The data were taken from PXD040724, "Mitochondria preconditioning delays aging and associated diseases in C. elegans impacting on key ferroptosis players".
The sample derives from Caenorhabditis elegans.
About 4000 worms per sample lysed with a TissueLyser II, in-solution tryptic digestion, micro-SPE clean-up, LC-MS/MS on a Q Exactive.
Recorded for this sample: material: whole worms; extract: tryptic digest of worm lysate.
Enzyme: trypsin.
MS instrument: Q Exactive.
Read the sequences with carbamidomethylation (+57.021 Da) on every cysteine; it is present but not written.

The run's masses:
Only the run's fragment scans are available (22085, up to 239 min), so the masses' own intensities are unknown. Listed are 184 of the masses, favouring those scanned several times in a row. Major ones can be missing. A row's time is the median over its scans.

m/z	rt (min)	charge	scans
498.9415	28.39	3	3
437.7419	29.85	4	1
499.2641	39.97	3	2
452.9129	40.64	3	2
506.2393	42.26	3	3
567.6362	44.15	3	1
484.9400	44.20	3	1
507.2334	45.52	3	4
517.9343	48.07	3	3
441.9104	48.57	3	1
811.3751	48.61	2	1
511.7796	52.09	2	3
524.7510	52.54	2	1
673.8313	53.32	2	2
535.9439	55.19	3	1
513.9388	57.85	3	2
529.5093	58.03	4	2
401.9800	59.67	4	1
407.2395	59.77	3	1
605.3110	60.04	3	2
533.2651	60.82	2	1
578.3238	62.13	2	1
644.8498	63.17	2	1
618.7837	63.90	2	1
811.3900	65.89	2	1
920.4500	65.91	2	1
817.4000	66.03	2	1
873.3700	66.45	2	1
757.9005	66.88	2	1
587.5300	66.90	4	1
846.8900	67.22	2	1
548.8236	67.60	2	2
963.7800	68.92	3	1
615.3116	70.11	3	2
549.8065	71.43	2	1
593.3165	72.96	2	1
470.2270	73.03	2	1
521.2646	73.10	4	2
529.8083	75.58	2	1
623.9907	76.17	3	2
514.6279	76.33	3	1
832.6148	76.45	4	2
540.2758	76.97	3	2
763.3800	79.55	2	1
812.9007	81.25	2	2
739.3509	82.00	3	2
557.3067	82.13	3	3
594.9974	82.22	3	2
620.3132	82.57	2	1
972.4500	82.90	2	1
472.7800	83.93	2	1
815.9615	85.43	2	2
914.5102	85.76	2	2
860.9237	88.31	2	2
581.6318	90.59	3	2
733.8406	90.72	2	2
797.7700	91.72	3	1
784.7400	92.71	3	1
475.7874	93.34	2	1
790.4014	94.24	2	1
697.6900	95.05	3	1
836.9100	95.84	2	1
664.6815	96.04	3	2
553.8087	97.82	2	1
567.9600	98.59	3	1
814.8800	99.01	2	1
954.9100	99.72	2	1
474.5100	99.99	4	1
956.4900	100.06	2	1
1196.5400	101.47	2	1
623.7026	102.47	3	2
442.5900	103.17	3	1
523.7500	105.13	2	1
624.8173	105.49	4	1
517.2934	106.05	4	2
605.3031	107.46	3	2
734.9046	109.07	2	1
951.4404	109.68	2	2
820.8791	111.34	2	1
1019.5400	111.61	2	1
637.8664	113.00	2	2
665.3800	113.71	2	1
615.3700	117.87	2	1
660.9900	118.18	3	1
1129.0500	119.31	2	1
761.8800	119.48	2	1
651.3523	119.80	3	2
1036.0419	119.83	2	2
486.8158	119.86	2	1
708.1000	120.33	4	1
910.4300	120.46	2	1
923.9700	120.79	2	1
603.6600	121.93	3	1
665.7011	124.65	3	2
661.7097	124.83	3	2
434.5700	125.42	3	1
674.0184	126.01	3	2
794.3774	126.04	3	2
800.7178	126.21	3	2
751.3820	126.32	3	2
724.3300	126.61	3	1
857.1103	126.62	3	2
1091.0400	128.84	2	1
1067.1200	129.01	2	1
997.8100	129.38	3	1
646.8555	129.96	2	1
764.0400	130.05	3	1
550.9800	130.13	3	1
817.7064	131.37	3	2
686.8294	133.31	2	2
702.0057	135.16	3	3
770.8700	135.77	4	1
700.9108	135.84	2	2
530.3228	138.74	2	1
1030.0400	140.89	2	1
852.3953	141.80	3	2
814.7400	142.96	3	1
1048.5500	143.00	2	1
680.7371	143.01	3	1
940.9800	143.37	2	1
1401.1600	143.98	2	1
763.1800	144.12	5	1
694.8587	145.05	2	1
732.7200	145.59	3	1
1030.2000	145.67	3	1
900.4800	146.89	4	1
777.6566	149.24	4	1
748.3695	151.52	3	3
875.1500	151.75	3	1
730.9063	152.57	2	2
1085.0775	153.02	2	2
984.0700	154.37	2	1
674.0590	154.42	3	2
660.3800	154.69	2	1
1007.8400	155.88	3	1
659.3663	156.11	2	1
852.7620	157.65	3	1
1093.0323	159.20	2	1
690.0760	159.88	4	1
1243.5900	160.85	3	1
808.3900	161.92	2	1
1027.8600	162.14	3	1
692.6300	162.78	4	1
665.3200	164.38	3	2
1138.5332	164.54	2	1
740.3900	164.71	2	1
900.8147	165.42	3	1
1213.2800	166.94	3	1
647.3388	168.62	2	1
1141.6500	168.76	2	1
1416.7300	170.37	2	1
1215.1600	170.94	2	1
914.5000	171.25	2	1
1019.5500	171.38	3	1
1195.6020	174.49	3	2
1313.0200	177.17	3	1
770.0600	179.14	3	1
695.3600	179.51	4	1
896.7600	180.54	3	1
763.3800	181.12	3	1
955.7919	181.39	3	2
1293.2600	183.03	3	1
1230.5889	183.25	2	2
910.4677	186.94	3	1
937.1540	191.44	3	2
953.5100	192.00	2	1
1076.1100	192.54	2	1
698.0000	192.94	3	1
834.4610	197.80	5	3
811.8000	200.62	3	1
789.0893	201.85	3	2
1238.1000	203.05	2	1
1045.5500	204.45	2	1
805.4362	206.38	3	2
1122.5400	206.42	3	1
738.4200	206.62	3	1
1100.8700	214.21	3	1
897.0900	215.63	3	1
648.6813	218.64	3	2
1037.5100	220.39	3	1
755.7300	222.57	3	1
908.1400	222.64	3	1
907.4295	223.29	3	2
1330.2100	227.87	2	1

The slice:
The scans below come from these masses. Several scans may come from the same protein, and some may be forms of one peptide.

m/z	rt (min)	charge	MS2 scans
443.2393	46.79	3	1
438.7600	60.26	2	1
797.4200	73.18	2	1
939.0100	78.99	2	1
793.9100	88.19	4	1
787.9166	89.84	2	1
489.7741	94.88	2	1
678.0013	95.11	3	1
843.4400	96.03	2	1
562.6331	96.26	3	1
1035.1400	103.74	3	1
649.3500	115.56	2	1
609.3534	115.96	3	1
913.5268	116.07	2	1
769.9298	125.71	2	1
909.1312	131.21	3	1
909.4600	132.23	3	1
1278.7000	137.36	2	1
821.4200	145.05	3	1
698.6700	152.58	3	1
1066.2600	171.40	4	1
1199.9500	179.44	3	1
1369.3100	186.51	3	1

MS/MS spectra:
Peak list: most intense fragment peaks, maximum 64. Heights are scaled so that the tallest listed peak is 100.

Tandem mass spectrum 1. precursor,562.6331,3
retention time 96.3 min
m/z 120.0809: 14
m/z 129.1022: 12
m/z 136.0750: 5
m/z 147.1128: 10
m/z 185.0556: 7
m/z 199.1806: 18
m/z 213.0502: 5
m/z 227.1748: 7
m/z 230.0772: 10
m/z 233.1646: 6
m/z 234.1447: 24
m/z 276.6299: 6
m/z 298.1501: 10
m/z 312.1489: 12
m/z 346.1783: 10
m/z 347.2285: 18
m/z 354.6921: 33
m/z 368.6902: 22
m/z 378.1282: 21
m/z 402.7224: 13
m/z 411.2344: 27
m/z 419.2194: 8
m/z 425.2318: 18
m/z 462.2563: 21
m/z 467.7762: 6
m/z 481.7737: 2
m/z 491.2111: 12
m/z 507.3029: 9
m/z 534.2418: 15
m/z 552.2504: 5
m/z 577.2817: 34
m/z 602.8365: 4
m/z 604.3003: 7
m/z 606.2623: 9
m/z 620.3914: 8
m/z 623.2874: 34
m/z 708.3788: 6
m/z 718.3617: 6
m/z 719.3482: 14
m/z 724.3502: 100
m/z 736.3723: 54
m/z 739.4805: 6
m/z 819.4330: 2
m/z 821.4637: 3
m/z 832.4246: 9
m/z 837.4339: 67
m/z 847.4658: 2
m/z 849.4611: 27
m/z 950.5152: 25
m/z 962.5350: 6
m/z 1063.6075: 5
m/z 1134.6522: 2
Top candidate: DNGKHALIIFDDLSK
Confidence in the match: 99%
Source protein: ATP synthase subunit alpha, mitochondrial (atp-1, Q9XXK1)
Peaks accounted for: 147.1128 = y(1), 234.1447 = y(2), 347.2285 = y(3), 462.2563 = y(4), 577.2817 = y(5), 724.3502 = y(6), 837.4339 = y(7), 419.2194 = y(7)++, 950.5152 = y(8), 1063.6075 = y(9), 230.0772 = b(2), 552.2504 = b(5), 276.6299 = b(5)++, 623.2874 = b(6), 312.1489 = b(6)++, 736.3723 = b(7), 368.6902 = b(7)++, 849.4611 = b(8), 425.2318 = b(8)++, 962.5350 = b(9), 481.7737 = b(9)++, 129.1022 = y(1)-H2O, 213.0502 = b(2)-NH3, 534.2418 = b(5)-H2O, 606.2623 = b(6)-NH3, 718.3617 = b(7)-H2O, 719.3482 = b(7)-NH3, 832.4246 = b(8)-NH3, 708.3788 = a(7), 821.4637 = a(8), 199.1806 = int LI-CO, 227.1748 = int LI, 378.1282 = int FDD, 491.2111 = int IFDD, 120.0809 = immonium F

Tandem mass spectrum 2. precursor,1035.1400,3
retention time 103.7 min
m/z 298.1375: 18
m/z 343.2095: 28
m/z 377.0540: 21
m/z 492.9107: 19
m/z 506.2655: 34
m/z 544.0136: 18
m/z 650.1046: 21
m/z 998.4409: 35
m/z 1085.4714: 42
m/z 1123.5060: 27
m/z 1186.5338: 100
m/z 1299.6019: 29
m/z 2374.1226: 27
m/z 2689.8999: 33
Top candidate: SVGSFSNQKYEGAGDYLITSGNFSSETEK at M+1
Confidence in the match: 30%
Could also be: SVGSFSN(deam)QKYEGAGDYLITSGNFSSETEK, 25%; SVGSFSNQ(deam)KYEGAGDYLITSGNFSSETEK, 5%
A deamidated peptide is hard to tell from a heavier isotope of the unmodified one.
Source protein: DUF4440 domain-containing protein (CELE_R02C2.7, Q7KPV8), if the peptide is right
Peaks accounted for (first sequence): 998.4409 = y(9), 1085.4714 = y(10), 1186.5338 = y(11), 1299.6019 = y(12)

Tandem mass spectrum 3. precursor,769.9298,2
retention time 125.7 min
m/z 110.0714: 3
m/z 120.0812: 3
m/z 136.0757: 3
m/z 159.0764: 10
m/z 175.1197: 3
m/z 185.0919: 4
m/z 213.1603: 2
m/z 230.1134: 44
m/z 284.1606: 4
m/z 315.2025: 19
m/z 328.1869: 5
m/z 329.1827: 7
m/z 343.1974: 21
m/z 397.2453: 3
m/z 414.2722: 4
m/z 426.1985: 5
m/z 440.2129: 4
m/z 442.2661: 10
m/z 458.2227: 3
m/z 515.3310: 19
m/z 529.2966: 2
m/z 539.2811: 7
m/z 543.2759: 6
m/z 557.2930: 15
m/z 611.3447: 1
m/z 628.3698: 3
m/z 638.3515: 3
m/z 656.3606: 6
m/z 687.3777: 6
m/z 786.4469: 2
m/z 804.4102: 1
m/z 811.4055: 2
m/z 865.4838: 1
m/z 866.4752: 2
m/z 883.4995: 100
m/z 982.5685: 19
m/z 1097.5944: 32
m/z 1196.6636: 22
Top candidate: TGAIVDVPVGDGLLGR
Confidence in the match: 99%
Source protein: ATP synthase subunit alpha, mitochondrial (atp-1, Q9XXK1)
Peaks accounted for: 175.1197 = y(1), 515.3310 = y(5), 687.3777 = y(7), 786.4469 = y(8), 883.4995 = y(9), 982.5685 = y(10), 1097.5944 = y(11), 1196.6636 = y(12), 159.0764 = b(2), 230.1134 = b(3), 343.1974 = b(4), 442.2661 = b(5), 557.2930 = b(6), 656.3606 = b(7), 865.4838 = y(9)-H2O, 866.4752 = y(9)-NH3, 539.2811 = b(6)-H2O, 638.3515 = b(7)-H2O, 315.2025 = a(4), 414.2722 = a(5), 529.2966 = a(6), 628.3698 = a(7), 213.1603 = int IV, 328.1869 = int IVD, 426.1985 = int PVGDG

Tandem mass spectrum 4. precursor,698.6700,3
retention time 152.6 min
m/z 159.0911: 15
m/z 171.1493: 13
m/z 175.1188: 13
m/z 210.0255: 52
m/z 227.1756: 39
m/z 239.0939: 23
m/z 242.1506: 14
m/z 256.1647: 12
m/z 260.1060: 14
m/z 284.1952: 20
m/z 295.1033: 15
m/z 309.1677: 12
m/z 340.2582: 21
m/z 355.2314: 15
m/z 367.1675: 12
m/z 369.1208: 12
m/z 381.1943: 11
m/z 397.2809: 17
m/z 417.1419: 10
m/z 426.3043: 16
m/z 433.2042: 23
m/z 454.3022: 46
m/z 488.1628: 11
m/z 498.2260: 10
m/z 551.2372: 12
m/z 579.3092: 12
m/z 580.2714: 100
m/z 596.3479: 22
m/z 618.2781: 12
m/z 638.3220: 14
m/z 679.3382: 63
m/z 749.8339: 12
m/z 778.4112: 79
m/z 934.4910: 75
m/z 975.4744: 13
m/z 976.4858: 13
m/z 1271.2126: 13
Top candidate: GMAMNLDVDNVGVVVFGNDK
Confidence in the match: 90%
Source protein: ATP synthase subunit alpha, mitochondrial (atp-1, Q9XXK1)
Peaks accounted for: 433.2042 = y(4), 580.2714 = y(5), 679.3382 = y(6), 778.4112 = y(7), 934.4910 = y(9), 260.1060 = b(3), 618.2781 = b(6), 381.1943 = y(7)-NH3++, 488.1628 = b(5)-NH3, 256.1647 = int VGV, 355.2314 = int VGVV

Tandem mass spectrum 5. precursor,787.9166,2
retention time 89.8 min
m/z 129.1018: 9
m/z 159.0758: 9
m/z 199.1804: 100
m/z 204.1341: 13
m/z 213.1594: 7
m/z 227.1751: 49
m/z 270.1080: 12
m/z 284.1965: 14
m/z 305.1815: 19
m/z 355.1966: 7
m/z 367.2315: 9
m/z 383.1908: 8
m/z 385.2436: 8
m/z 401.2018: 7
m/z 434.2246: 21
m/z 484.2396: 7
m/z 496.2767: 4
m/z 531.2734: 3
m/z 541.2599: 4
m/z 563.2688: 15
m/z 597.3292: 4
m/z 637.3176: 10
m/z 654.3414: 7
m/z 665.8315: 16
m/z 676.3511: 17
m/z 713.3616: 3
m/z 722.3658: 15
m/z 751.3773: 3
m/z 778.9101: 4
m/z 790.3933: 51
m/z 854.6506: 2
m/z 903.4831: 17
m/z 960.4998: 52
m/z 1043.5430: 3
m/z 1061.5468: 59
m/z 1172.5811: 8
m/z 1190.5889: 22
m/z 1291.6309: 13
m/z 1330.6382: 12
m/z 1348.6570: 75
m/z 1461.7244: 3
Top candidate: ILGTETGINLEETGK
Confidence in the match: 99%
Source protein: ATP synthase subunit alpha, mitochondrial (atp-1, Q9XXK1)
Peaks accounted for: 204.1341 = y(2), 305.1815 = y(3), 434.2246 = y(4), 563.2688 = y(5), 676.3511 = y(6), 790.3933 = y(7), 903.4831 = y(8), 960.4998 = y(9), 1061.5468 = y(10), 531.2734 = y(10)++, 1190.5889 = y(11), 1291.6309 = y(12), 1348.6570 = y(13), 227.1751 = b(2), 284.1965 = b(3), 385.2436 = b(4), 129.1018 = y(1)-H2O, 1043.5430 = y(10)-H2O, 1172.5811 = y(11)-H2O, 637.3176 = y(12)-H2O++, 1330.6382 = y(13)-H2O, 665.8315 = y(13)-H2O++, 722.3658 = y(14)-H2O++, 367.2315 = b(4)-H2O, 496.2767 = b(5)-H2O, 597.3292 = b(6)-H2O, 654.3414 = b(7)-H2O, 199.1804 = a(2), 778.9101 = parent-H2O++, 159.0758 = int GT, 401.2018 = int LGTE

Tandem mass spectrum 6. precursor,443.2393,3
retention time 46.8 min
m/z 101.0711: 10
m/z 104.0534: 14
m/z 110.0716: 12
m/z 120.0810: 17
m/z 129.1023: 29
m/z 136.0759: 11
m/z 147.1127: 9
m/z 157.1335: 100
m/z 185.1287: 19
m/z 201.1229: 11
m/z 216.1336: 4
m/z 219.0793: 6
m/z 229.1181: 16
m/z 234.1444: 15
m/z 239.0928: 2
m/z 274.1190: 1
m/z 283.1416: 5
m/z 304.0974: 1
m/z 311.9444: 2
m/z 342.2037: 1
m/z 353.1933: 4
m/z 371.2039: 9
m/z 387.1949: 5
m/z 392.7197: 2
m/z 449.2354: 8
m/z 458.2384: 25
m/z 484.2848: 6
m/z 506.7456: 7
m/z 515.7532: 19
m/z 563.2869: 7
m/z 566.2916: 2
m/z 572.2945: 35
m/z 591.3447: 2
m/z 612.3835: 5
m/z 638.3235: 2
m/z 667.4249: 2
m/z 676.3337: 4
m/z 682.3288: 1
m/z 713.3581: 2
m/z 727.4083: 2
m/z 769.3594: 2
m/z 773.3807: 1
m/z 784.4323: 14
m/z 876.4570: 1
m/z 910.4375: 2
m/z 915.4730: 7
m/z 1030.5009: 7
Top candidate: AILDMGDKIHSK
Confidence in the match: 99%
Source protein: Propionyl-CoA carboxylase alpha chain, mitochondrial (pcca-1, Q19842)
Peaks accounted for: 147.1127 = y(1), 234.1444 = y(2), 371.2039 = y(3), 484.2848 = y(4), 612.3835 = y(5), 727.4083 = y(6), 784.4323 = y(7), 392.7197 = y(7)++, 915.4730 = y(8), 458.2384 = y(8)++, 1030.5009 = y(9), 515.7532 = y(9)++, 572.2945 = y(10)++, 185.1287 = b(2), 129.1023 = y(1)-H2O, 216.1336 = y(2)-H2O, 353.1933 = y(3)-H2O, 449.2354 = y(8)-H2O++, 506.7456 = y(9)-H2O++, 563.2869 = y(10)-H2O++, 157.1335 = a(2), 201.1229 = int LD-CO, 229.1181 = int LD, 304.0974 = int DMG, 342.2037 = int ILD, 104.0534 = immonium M, 110.0716 = immonium H

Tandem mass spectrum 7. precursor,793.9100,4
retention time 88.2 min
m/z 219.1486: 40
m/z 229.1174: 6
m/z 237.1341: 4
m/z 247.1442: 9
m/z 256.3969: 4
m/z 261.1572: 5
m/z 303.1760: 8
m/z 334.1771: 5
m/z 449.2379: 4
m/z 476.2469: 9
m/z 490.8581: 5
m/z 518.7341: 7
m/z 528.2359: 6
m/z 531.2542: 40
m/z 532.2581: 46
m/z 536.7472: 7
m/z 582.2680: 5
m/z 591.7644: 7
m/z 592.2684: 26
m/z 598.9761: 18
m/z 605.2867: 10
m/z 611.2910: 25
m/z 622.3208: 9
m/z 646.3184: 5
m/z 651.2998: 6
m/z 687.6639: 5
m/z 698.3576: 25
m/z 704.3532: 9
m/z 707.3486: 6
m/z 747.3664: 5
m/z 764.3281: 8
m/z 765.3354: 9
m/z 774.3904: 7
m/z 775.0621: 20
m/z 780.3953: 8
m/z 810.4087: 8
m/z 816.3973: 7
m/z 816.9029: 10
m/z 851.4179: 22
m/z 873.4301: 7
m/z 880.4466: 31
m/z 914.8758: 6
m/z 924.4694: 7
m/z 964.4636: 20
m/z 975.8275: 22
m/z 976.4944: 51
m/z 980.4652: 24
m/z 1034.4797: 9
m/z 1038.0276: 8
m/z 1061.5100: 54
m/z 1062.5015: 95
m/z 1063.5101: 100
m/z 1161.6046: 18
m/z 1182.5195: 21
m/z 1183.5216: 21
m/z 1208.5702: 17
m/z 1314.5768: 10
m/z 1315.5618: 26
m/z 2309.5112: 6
Top candidate: FVSSLPVKEGERPTEHAVEVEFVEGSANK at M+1
Confidence in the match: 90%
Source protein: Propionyl-CoA carboxylase alpha chain, mitochondrial (pcca-1, Q19842)
Peaks accounted for: 261.1572 = y(2), 476.2469 = y(5), 605.2867 = y(6), 704.3532 = y(7), 851.4179 = y(8), 980.4652 = y(9), 1208.5702 = y(11), 873.4301 = y(16)++, 975.8275 = y(27)+++, 247.1442 = b(2), 334.1771 = b(3), 622.3208 = b(17)+++, 698.3576 = b(19)+++, 774.3904 = b(21)+++, 1061.5100 = y(10)-H2O, 1062.5015 = y(10)-NH3, 924.4694 = b(17)-NH3++, 1038.0276 = b(19)-H2O++, 219.1486 = a(2), 1063.5101 = y(10)-NH3 isotope

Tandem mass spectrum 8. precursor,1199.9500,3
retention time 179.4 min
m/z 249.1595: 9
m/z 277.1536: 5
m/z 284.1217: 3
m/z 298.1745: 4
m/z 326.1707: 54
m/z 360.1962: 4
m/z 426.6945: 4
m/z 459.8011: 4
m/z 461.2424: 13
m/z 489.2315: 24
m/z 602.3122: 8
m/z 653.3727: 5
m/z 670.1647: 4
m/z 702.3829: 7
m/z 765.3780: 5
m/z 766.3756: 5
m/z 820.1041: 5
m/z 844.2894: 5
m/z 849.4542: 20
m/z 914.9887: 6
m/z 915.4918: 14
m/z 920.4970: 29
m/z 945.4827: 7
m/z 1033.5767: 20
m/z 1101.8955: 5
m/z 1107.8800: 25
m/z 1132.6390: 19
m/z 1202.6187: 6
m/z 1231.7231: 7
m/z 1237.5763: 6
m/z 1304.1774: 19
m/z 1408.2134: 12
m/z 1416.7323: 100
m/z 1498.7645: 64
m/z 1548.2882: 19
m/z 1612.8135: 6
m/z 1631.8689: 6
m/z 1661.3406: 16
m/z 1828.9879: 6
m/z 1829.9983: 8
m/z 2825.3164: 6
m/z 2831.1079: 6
Top candidate: YLPEVYPEGFQGTSLSPKEQ(deam)DVVIAFASALNAR
Confidence in the match: 55%
Could also be: YLPEVYPEGFQ(deam)GTSLSPKEQDVVIAFASALNAR, 25%
The peaks do not settle the modification site.
Source protein: Propionyl-CoA carboxylase alpha chain, mitochondrial (pcca-1, Q19842), if the peptide is right
Peaks accounted for (first sequence): 360.1962 = y(3), 702.3829 = y(7), 849.4542 = y(8), 920.4970 = y(9), 1033.5767 = y(10), 1132.6390 = y(11), 1231.7231 = y(12), 1829.9983 = y(17), 915.4918 = y(17)++, 1304.1774 = y(25)++, 1498.7645 = y(28)++, 1548.2882 = y(29)++, 1612.8135 = y(30)++, 1661.3406 = y(31)++, 277.1536 = b(2), 602.3122 = b(5), 765.3780 = b(6), 1408.2134 = y(27)-H2O++, 249.1595 = a(2), 284.1217 = int PEG, 298.1745 = int LSP, 326.1707 = int PEV, 489.2315 = int PEVY

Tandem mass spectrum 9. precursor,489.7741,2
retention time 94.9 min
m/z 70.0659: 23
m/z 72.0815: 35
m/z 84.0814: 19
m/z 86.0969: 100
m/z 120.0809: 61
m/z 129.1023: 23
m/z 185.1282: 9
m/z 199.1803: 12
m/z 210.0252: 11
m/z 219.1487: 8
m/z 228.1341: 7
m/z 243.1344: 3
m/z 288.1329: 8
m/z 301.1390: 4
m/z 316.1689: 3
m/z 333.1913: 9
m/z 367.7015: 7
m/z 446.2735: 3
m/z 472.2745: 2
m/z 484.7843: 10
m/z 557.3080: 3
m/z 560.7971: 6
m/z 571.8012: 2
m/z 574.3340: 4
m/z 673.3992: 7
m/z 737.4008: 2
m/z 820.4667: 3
Top candidate: GTFVQIWK
Confidence in the match: 99%
Source protein: DUF4440 domain-containing protein (CELE_R02C2.7, Q7KPV8)
Peaks accounted for: 333.1913 = y(2), 446.2735 = y(3), 574.3340 = y(4), 673.3992 = y(5), 820.4667 = y(6), 129.1023 = y(1)-H2O, 557.3080 = y(4)-NH3, 288.1329 = b(3)-H2O, 228.1341 = int VQ, 72.0815 = immonium V, 84.0814 = immonium K-NH3, 86.0969 = immonium L/I, 120.0809 = immonium F

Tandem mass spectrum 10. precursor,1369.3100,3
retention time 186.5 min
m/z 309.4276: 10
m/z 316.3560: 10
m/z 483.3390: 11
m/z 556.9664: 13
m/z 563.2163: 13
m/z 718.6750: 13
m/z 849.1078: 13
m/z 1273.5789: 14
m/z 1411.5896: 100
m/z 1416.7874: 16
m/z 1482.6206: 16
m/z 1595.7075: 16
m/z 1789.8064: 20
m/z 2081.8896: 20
Top candidate: LTDAGAMDYTIVVSATASDAAPLQFLAPYSGCAMGEHFR at M+1
Confidence in the match: 55%
Source protein: ATP synthase subunit alpha, mitochondrial (atp-1, Q9XXK1), if the peptide is right
Peaks accounted for: 1411.5896 = y(12), 1482.6206 = y(13), 1595.7075 = y(14)

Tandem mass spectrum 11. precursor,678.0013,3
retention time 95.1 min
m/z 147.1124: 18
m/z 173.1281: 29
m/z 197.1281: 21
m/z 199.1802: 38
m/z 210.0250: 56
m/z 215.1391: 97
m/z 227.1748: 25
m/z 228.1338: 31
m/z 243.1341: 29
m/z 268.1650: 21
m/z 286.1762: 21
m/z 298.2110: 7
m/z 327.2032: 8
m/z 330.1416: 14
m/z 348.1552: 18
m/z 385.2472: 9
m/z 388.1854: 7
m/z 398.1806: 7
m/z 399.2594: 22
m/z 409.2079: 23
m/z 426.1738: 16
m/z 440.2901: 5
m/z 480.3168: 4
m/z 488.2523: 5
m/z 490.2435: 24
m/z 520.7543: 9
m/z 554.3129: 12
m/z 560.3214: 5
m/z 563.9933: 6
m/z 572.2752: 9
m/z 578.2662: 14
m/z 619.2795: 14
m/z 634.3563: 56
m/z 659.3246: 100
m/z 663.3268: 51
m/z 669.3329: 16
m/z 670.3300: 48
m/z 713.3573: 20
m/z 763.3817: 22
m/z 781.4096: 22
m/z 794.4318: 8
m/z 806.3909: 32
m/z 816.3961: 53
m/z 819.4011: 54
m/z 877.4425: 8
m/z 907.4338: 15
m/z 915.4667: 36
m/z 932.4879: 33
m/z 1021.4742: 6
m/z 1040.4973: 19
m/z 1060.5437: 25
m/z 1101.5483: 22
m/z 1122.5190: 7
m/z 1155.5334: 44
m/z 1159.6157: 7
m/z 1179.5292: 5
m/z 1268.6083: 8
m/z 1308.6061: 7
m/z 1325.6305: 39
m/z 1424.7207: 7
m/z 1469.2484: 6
Top candidate: EIYTTVGIDYNEPKFDK
Confidence in the match: 99%
Source protein: Propionyl-CoA carboxylase alpha chain, mitochondrial (pcca-1, Q19842)
Peaks accounted for: 147.1124 = y(1), 409.2079 = y(3), 634.3563 = y(5), 877.4425 = y(7), 1040.4973 = y(8), 520.7543 = y(8)++, 1155.5334 = y(9), 578.2662 = y(9)++, 1268.6083 = y(10), 1325.6305 = y(11), 663.3268 = y(11)++, 1424.7207 = y(12), 763.3817 = y(13)++, 243.1341 = b(2), 1308.6061 = y(11)-NH3, 388.1854 = b(3)-H2O, 215.1391 = a(2), 488.2523 = int PKFD

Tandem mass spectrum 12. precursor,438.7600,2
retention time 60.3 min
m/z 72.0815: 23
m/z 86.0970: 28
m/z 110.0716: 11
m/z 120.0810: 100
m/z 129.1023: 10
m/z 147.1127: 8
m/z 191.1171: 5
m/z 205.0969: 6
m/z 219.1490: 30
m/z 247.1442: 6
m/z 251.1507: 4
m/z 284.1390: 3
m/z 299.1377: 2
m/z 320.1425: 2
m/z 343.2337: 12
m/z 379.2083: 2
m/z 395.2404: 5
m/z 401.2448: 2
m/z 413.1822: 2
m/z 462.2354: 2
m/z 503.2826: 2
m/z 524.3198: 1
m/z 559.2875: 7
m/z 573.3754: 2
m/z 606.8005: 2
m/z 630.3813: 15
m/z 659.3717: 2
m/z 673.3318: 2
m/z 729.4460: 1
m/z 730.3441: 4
Top candidate: FVSSLPVK
Confidence in the match: 90%
Source protein: Propionyl-CoA carboxylase alpha chain, mitochondrial (pcca-1, Q19842)
Peaks accounted for: 147.1127 = y(1), 343.2337 = y(3), 630.3813 = y(6), 729.4460 = y(7), 247.1442 = b(2), 129.1023 = y(1)-H2O, 219.1490 = a(2), 72.0815 = immonium V, 86.0970 = immonium L/I, 120.0810 = immonium F

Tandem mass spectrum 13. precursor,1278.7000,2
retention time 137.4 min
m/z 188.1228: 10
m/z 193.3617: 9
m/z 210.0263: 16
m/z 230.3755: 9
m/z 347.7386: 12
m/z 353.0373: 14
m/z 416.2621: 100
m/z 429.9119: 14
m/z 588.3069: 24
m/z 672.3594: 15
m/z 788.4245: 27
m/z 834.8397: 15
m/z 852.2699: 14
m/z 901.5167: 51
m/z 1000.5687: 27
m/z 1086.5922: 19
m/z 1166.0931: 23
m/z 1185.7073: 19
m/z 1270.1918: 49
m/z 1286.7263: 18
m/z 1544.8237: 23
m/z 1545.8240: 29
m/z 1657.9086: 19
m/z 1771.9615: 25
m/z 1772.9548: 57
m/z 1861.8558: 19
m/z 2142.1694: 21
Against scan 5, this peptide measures about 981.57 Da heavier. Moved by the same mass: that scan's y(2) to 1185.7073 (y(12) here), y(3) to 1286.7263 (y(13) here), y(5) to 1544.8237 (y(15) here), y(6) to 1657.9086 (y(16) here), y(7) to 1771.9615 (y(17) here).
Top candidate: ILGTETGINLEETGKVLSIGDGIAR
Confidence in the match: 99%
Source protein: ATP synthase subunit alpha, mitochondrial (atp-1, Q9XXK1)
Peaks accounted for: 416.2621 = y(4), 588.3069 = y(6), 788.4245 = y(8), 901.5167 = y(9), 1000.5687 = y(10), 1185.7073 = y(12), 1286.7263 = y(13), 1544.8237 = y(15), 1657.9086 = y(16), 1771.9615 = y(17), 1086.5922 = y(21)++, 672.3594 = b(7), 1270.1918 = parent-NH3++, 1545.8240 = y(15) isotope

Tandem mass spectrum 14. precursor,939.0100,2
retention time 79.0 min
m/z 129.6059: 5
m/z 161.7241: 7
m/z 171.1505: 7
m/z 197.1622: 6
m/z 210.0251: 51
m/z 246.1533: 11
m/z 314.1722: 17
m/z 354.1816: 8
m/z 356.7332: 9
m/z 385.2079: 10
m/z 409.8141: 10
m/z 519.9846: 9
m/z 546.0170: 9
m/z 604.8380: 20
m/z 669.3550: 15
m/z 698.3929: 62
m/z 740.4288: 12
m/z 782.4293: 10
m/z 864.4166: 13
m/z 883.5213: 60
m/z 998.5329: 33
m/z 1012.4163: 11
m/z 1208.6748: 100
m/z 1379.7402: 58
Top candidate: VVDALGNPIDGKGPIANAR
Confidence in the match: 90%
Source protein: ATP synthase subunit alpha, mitochondrial (atp-1, Q9XXK1)
Peaks accounted for: 246.1533 = y(2), 698.3929 = y(7), 883.5213 = y(9), 998.5329 = y(10), 1208.6748 = y(12), 604.8380 = y(12)++, 1379.7402 = y(14), 782.4293 = y(16)++, 314.1722 = b(3), 385.2079 = b(4), 669.3550 = b(7), 171.1505 = a(2)

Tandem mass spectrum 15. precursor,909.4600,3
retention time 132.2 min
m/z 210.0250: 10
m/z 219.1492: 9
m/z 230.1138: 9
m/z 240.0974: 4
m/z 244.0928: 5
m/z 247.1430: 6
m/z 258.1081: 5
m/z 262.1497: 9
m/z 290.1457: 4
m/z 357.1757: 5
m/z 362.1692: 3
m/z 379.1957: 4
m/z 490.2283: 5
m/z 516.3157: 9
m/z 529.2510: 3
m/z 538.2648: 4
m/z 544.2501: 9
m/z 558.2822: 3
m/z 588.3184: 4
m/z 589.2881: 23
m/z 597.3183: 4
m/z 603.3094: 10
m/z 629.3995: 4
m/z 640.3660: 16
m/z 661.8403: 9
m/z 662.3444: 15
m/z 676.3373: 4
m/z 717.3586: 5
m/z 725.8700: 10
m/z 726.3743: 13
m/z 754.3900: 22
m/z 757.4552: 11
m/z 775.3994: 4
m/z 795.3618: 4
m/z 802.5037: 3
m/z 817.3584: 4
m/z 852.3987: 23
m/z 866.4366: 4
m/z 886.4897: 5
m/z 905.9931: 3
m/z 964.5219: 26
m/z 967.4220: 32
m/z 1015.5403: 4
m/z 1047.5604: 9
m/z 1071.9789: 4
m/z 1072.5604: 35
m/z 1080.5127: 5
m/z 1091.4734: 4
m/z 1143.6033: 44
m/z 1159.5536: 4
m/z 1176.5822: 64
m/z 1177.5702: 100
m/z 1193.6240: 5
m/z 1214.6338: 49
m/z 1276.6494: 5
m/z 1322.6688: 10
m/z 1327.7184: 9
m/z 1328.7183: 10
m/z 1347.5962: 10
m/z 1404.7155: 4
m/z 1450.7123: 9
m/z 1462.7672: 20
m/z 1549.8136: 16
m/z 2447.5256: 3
Top candidate: VSYGHPLPITQEQVPLN(deam)GWAFESR
Confidence in the match: 99%
Source protein: Propionyl-CoA carboxylase alpha chain, mitochondrial (pcca-1, Q19842)
Peaks accounted for: 262.1497 = y(2), 538.2648 = y(4), 852.3987 = y(7), 967.4220 = y(8), 1080.5127 = y(9), 1177.5702 = y(10), 589.2881 = y(10)++, 1276.6494 = y(11), 1404.7155 = y(12), 544.2501 = b(5), 754.3900 = b(7), 964.5219 = b(9), 1193.6240 = b(11), 597.3183 = b(11)++, 1322.6688 = b(12), 661.8403 = b(12)++, 1450.7123 = b(13), 725.8700 = b(13)++, 1549.8136 = b(14), 775.3994 = b(14)++, 1159.5536 = y(10)-H2O, 1047.5604 = b(10)-H2O, 1176.5822 = b(11)-NH3, 588.3184 = b(11)-H2O++, 717.3586 = b(13)-NH3++, 230.1138 = int TQ, 240.0974 = int QE-H2O, 258.1081 = int QE, 357.1757 = int EQV, 726.3743 = b(13)++ isotope

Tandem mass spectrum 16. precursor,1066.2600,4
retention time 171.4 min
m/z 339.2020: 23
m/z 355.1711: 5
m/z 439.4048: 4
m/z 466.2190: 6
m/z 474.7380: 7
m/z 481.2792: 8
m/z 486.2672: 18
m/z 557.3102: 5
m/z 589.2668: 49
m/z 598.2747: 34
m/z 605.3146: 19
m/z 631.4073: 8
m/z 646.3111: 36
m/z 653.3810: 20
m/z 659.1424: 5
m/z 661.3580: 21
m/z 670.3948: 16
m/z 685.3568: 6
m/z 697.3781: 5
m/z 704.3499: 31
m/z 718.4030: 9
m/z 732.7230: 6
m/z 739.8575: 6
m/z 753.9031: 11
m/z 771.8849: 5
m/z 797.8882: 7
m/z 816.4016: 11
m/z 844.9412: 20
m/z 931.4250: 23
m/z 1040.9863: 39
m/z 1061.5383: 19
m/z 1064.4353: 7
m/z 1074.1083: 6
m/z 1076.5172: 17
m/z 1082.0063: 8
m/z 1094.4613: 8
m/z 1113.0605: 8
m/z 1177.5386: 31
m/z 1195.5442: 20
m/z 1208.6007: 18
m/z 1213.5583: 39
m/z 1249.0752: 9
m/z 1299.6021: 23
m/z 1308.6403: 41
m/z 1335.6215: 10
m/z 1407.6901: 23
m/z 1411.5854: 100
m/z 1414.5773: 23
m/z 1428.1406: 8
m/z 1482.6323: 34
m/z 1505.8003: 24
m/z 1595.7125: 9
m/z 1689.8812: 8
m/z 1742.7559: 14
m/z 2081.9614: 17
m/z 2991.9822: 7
Top candidate: RLTDAGAMDYTIVVSATASDAAPLQFLAPYSGCAMGEHFR at M+1
Confidence in the match: 70%
Could also be: RLTDAGAMDYTIVVSATASDAAPLQ(deam)FLAPYSGCAMGEHFR, 5%
A deamidated peptide is hard to tell from a heavier isotope of the unmodified one.
Source protein: ATP synthase subunit alpha, mitochondrial (atp-1, Q9XXK1), if the peptide is right
Peaks accounted for (first sequence): 1064.4353 = y(9), 1411.5854 = y(12), 1482.6323 = y(13), 1595.7125 = y(14), 1742.7559 = y(15), 1040.9863 = y(18)++, 1076.5172 = y(19)++, 486.2672 = b(4), 557.3102 = b(5), 685.3568 = b(7), 816.4016 = b(8), 931.4250 = b(9), 466.2190 = b(9)++, 1195.5442 = b(11), 598.2747 = b(11)++, 1308.6403 = b(12), 1407.6901 = b(13), 704.3499 = b(13)++, 1177.5386 = b(11)-H2O, 589.2668 = b(11)-H2O++, 646.3111 = b(12)-NH3++, 1082.0063 = b(22)-H2O++, 339.2020 = int PLQ, 670.3948 = int PLQFLA

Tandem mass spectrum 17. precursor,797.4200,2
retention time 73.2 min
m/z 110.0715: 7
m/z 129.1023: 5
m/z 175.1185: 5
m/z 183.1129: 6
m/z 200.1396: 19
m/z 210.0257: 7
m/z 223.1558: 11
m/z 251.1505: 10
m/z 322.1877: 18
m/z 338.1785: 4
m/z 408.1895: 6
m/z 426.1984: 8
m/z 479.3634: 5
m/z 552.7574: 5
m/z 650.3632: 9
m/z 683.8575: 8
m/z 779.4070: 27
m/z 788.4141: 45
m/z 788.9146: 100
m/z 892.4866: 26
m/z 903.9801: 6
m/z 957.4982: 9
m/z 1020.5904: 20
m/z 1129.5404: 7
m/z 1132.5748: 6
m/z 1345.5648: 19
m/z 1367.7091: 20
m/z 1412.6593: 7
Top candidate: QVAGSMKLELAQYR
Confidence in the match: 99%
Source protein: ATP synthase subunit alpha, mitochondrial (atp-1, Q9XXK1)
Peaks accounted for: 175.1185 = y(1), 338.1785 = y(2), 650.3632 = y(5), 779.4070 = y(6), 892.4866 = y(7), 1020.5904 = y(8), 683.8575 = y(12)++, 426.1984 = b(5)-NH3, 200.1396 = a(2), 788.4141 = parent-H2O++, 788.9146 = parent-NH3++

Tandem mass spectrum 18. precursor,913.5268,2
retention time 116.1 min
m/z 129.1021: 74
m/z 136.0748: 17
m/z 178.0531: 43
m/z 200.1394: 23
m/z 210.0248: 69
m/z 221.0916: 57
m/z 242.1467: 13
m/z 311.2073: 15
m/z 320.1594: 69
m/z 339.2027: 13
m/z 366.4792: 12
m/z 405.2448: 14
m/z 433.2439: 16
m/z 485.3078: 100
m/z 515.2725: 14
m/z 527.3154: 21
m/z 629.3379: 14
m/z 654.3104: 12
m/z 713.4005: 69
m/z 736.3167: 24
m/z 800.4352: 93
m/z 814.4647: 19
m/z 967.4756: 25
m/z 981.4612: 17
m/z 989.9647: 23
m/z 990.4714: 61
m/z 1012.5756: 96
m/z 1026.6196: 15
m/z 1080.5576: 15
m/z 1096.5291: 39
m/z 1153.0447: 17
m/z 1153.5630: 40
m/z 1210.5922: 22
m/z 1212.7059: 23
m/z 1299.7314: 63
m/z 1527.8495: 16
Top candidate: AKVDLSTVVLSPMPGAIK
Confidence in the match: 90%
Source protein: Propionyl-CoA carboxylase alpha chain, mitochondrial (pcca-1, Q19842)
Peaks accounted for: 485.3078 = y(5), 713.4005 = y(7), 800.4352 = y(8), 1012.5756 = y(10), 1212.7059 = y(12), 1299.7314 = y(13), 1527.8495 = y(15), 200.1394 = b(2), 527.3154 = b(5), 814.4647 = b(8), 1026.6196 = b(10), 129.1021 = y(1)-H2O, 339.2027 = int PGAI

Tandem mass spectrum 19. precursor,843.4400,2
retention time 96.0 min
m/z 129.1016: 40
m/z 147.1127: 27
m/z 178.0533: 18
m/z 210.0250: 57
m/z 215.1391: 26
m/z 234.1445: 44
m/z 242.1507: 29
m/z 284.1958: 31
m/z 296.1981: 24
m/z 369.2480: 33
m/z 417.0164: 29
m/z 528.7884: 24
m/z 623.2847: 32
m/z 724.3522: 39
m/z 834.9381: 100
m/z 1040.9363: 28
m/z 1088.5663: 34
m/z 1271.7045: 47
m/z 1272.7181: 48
The same neutral mass as scan 1, in a different charge state and at about the same time. Shared peaks include that scan's b(6), y(1), y(2) and y(6).
Top candidate: DNGKHALIIFDDLSK
Confidence in the match: 90%
Source protein: ATP synthase subunit alpha, mitochondrial (atp-1, Q9XXK1)
Peaks accounted for: 147.1127 = y(1), 234.1445 = y(2), 724.3522 = y(6), 1271.7045 = y(11), 623.2847 = b(6), 129.1016 = y(1)-H2O, 834.9381 = parent-NH3++, 1272.7181 = y(11) isotope

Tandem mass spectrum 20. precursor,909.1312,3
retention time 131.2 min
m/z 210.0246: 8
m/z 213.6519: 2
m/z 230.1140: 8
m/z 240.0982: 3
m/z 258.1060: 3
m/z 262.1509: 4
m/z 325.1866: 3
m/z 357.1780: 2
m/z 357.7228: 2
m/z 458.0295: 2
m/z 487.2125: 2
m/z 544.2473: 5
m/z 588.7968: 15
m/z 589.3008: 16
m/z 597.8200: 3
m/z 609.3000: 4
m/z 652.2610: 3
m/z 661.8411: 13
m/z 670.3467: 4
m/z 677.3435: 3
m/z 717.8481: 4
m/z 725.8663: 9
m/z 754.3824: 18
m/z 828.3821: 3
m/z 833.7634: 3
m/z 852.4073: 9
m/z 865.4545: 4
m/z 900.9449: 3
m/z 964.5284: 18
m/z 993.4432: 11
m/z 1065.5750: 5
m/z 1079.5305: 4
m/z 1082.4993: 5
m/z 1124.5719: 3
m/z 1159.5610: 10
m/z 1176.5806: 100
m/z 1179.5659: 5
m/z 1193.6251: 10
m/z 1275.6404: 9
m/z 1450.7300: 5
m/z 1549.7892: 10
Compared with scan 15, this peptide measures about 0.99 Da lighter. Recurring here: scan 15's b(9), b(11), b(12)++, b(13), b(13)++, b(14), y(2) and y(7). Moved by the same mass, divided by the ion's charge: scan 15's y(9) to 1079.5305, y(10) to 1176.5806, y(10)++ to 588.7968, y(11) to 1275.6404.
Top candidate: VSYGHPLPITQEQVPLNGWAFESR
Confidence in the match: 99%
Source protein: Propionyl-CoA carboxylase alpha chain, mitochondrial (pcca-1, Q19842)
Peaks accounted for: 262.1509 = y(2), 609.3000 = y(5), 852.4073 = y(7), 1079.5305 = y(9), 1176.5806 = y(10), 588.7968 = y(10)++, 1275.6404 = y(11), 544.2473 = b(5), 754.3824 = b(7), 964.5284 = b(9), 1065.5750 = b(10), 1193.6251 = b(11), 661.8411 = b(12)++, 1450.7300 = b(13), 725.8663 = b(13)++, 1549.7892 = b(14), 1159.5610 = y(10)-NH3, 230.1140 = int TQ, 325.1866 = int QVP, 357.1780 = int EQV, 487.2125 = int TQEQ, 589.3008 = y(10)++ isotope

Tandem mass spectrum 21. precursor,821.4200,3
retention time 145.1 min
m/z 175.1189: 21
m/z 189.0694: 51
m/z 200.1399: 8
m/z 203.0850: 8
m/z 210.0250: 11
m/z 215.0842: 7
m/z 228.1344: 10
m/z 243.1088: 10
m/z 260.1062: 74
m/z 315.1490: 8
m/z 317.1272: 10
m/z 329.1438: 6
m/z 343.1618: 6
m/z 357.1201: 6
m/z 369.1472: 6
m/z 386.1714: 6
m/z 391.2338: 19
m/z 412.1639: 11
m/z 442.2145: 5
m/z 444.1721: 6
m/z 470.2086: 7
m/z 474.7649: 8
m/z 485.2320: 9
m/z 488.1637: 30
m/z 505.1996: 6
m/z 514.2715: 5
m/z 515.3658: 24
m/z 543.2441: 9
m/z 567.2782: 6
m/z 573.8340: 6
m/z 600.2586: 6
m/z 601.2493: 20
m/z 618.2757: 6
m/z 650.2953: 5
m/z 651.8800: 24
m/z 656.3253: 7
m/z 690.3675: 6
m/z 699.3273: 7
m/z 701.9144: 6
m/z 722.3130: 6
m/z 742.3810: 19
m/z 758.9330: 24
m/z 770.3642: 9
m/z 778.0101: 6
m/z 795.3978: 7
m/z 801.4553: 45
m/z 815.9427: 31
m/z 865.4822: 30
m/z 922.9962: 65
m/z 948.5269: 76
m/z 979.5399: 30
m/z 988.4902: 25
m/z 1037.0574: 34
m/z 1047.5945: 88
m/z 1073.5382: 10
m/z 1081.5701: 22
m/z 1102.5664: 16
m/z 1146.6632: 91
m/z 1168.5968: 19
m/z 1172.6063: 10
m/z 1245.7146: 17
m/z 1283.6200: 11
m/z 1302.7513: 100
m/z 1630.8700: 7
Against scan 4, this peptide measures about 368.25 Da heavier. Shared peaks include that scan's b(3) and b(6). Moved by the same mass: that scan's y(4) to 801.4553 (y(7) here), y(5) to 948.5269 (y(8) here), y(6) to 1047.5945 (y(9) here), y(7) to 1146.6632 (y(10) here), y(9) to 1302.7513 (y(12) here).
Top candidate: GMAMNLDVDNVGVVVFGNDKVIR
Confidence in the match: 99%
Source protein: ATP synthase subunit alpha, mitochondrial (atp-1, Q9XXK1)
Peaks accounted for: 175.1189 = y(1), 515.3658 = y(4), 801.4553 = y(7), 948.5269 = y(8), 474.7649 = y(8)++, 1047.5945 = y(9), 1146.6632 = y(10), 573.8340 = y(10)++, 1302.7513 = y(12), 651.8800 = y(12)++, 815.9427 = y(15)++, 865.4822 = y(16)++, 922.9962 = y(17)++, 979.5399 = y(18)++, 189.0694 = b(2), 260.1062 = b(3), 618.2757 = b(6), 488.1637 = b(5)-NH3, 600.2586 = b(6)-H2O, 601.2493 = b(6)-NH3, 200.1399 = int NL-CO, 203.0850 = int MA, 228.1344 = int NL, 317.1272 = int AMN, 329.1438 = int VDN, 343.1618 = int NLD, 444.1721 = int DVDN

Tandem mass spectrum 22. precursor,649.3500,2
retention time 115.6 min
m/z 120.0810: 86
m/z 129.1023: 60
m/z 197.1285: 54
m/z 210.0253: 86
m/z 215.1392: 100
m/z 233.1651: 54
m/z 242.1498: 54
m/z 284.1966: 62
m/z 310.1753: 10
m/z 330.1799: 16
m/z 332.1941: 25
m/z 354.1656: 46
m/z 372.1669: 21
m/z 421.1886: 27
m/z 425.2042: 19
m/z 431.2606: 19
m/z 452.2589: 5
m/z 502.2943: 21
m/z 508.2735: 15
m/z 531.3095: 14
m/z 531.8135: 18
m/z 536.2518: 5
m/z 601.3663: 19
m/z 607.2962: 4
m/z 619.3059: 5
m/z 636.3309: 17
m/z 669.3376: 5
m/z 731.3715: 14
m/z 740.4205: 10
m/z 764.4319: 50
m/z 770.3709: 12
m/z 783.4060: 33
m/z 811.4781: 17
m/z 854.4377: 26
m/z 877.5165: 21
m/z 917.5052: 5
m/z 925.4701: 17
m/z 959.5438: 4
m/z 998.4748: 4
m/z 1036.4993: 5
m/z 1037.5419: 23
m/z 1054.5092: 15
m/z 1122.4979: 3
Top candidate: LFCIYVAVGQK
Confidence in the match: 99%
Source protein: ATP synthase subunit alpha, mitochondrial (atp-1, Q9XXK1)
Peaks accounted for: 332.1941 = y(3), 431.2606 = y(4), 502.2943 = y(5), 601.3663 = y(6), 764.4319 = y(7), 877.5165 = y(8), 1037.5419 = y(9), 421.1886 = b(3), 129.1023 = y(1)-H2O, 233.1651 = a(2), 536.2518 = int CIYV, 120.0810 = immonium F

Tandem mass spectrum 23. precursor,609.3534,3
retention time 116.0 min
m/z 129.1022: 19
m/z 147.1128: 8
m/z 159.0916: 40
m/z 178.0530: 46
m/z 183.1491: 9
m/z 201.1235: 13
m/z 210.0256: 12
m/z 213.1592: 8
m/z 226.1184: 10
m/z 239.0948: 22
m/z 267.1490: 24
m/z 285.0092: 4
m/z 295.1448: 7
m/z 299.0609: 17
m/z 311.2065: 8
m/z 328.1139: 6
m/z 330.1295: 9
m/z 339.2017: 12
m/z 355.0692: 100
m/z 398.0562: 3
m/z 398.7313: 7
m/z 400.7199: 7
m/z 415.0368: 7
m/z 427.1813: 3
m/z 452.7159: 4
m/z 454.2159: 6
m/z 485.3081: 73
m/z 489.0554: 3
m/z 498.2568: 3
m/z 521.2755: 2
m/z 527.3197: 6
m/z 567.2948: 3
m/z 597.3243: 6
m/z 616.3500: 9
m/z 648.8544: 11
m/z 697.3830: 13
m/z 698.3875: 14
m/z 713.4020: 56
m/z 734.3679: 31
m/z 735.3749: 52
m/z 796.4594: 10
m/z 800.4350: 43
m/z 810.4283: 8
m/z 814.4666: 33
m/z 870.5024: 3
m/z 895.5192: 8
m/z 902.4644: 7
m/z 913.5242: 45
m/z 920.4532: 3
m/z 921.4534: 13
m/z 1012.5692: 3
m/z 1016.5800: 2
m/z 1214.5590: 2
Same neutral mass as scan 18, at another charge and at about the same time. Shared peaks include scan 18's b(5), b(8), y(5), y(7) and y(8).
Top candidate: AKVDLSTVVLSPMPGAIK
Confidence in the match: 90%
Source protein: Propionyl-CoA carboxylase alpha chain, mitochondrial (pcca-1, Q19842)
Peaks accounted for: 147.1128 = y(1), 485.3081 = y(5), 616.3500 = y(6), 713.4020 = y(7), 800.4350 = y(8), 400.7199 = y(8)++, 527.3197 = b(5), 814.4666 = b(8), 129.1022 = y(1)-H2O, 597.3243 = b(6)-NH3, 697.3830 = b(7)-H2O, 796.4594 = b(8)-H2O, 398.7313 = b(8)-H2O++, 895.5192 = b(9)-H2O, 913.5242 = parent++, 226.1184 = int PGA, 339.2017 = int PGAI, 567.2948 = int PMPGAI

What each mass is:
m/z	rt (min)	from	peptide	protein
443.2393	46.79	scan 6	AILDMGDKIHSK	pcca-1
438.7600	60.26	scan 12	FVSSLPVK	pcca-1
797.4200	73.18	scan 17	QVAGSMKLELAQYR	atp-1
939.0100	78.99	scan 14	VVDALGNPIDGKGPIANAR	atp-1
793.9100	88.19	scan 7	FVSSLPVKEGERPTEHAVEVEFVEGSANK at M+1	pcca-1
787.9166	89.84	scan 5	ILGTETGINLEETGK	atp-1
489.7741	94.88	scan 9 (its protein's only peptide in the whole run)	GTFVQIWK	DUF4440 domain-containing protein (Q7KPV8) (rests on one peptide)
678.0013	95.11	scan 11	EIYTTVGIDYNEPKFDK	pcca-1
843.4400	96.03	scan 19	DNGKHALIIFDDLSK	atp-1
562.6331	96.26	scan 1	DNGKHALIIFDDLSK	atp-1
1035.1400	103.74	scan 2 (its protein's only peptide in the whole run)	SVGSFSNQKYEGAGDYLITSGNFSSETEK at M+1 (only a guess)	DUF4440 domain-containing protein (Q7KPV8), if the peptide is right (rests on one peptide)
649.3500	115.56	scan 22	LFCIYVAVGQK	atp-1
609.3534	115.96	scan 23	AKVDLSTVVLSPMPGAIK	pcca-1
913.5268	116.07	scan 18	AKVDLSTVVLSPMPGAIK	pcca-1
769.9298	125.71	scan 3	TGAIVDVPVGDGLLGR	atp-1
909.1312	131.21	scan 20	VSYGHPLPITQEQVPLNGWAFESR	pcca-1
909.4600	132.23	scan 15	VSYGHPLPITQEQVPLN(deam)GWAFESR	pcca-1
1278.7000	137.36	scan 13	ILGTETGINLEETGKVLSIGDGIAR	atp-1
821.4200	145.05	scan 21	GMAMNLDVDNVGVVVFGNDKVIR	atp-1
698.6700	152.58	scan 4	GMAMNLDVDNVGVVVFGNDK	atp-1
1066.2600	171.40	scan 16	RLTDAGAMDYTIVVSATASDAAPLQFLAPYSGCAMGEHFR at M+1 (uncertain)	atp-1, if the peptide is right
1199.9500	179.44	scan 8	YLPEVYPEGFQGTSLSPKEQ(deam)DVVIAFASALNAR (uncertain)	pcca-1, if the peptide is right
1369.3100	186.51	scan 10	LTDAGAMDYTIVVSATASDAAPLQFLAPYSGCAMGEHFR at M+1 (uncertain)	atp-1, if the peptide is right

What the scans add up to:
- Scans 1, 3, 4, 5, 13, 14, 17, 19, 21 and 22: 9 peptides of ATP synthase subunit alpha, mitochondrial (atp-1, Q9XXK1). These scans cover residues 44-68, 89-111, 119-153, 227-237, 287-301 and 413-426 of its 538 residues. Scans 10 and 16 may belong here too.
- Scans 6, 7, 11, 12, 15, 18, 20 and 23: 6 peptides of Propionyl-CoA carboxylase alpha chain, mitochondrial (pcca-1, Q19842). These scans cover residues 35-51, 156-167, 362-385, 549-577 and 650-667 of its 724 residues. Scan 8 may belong here too.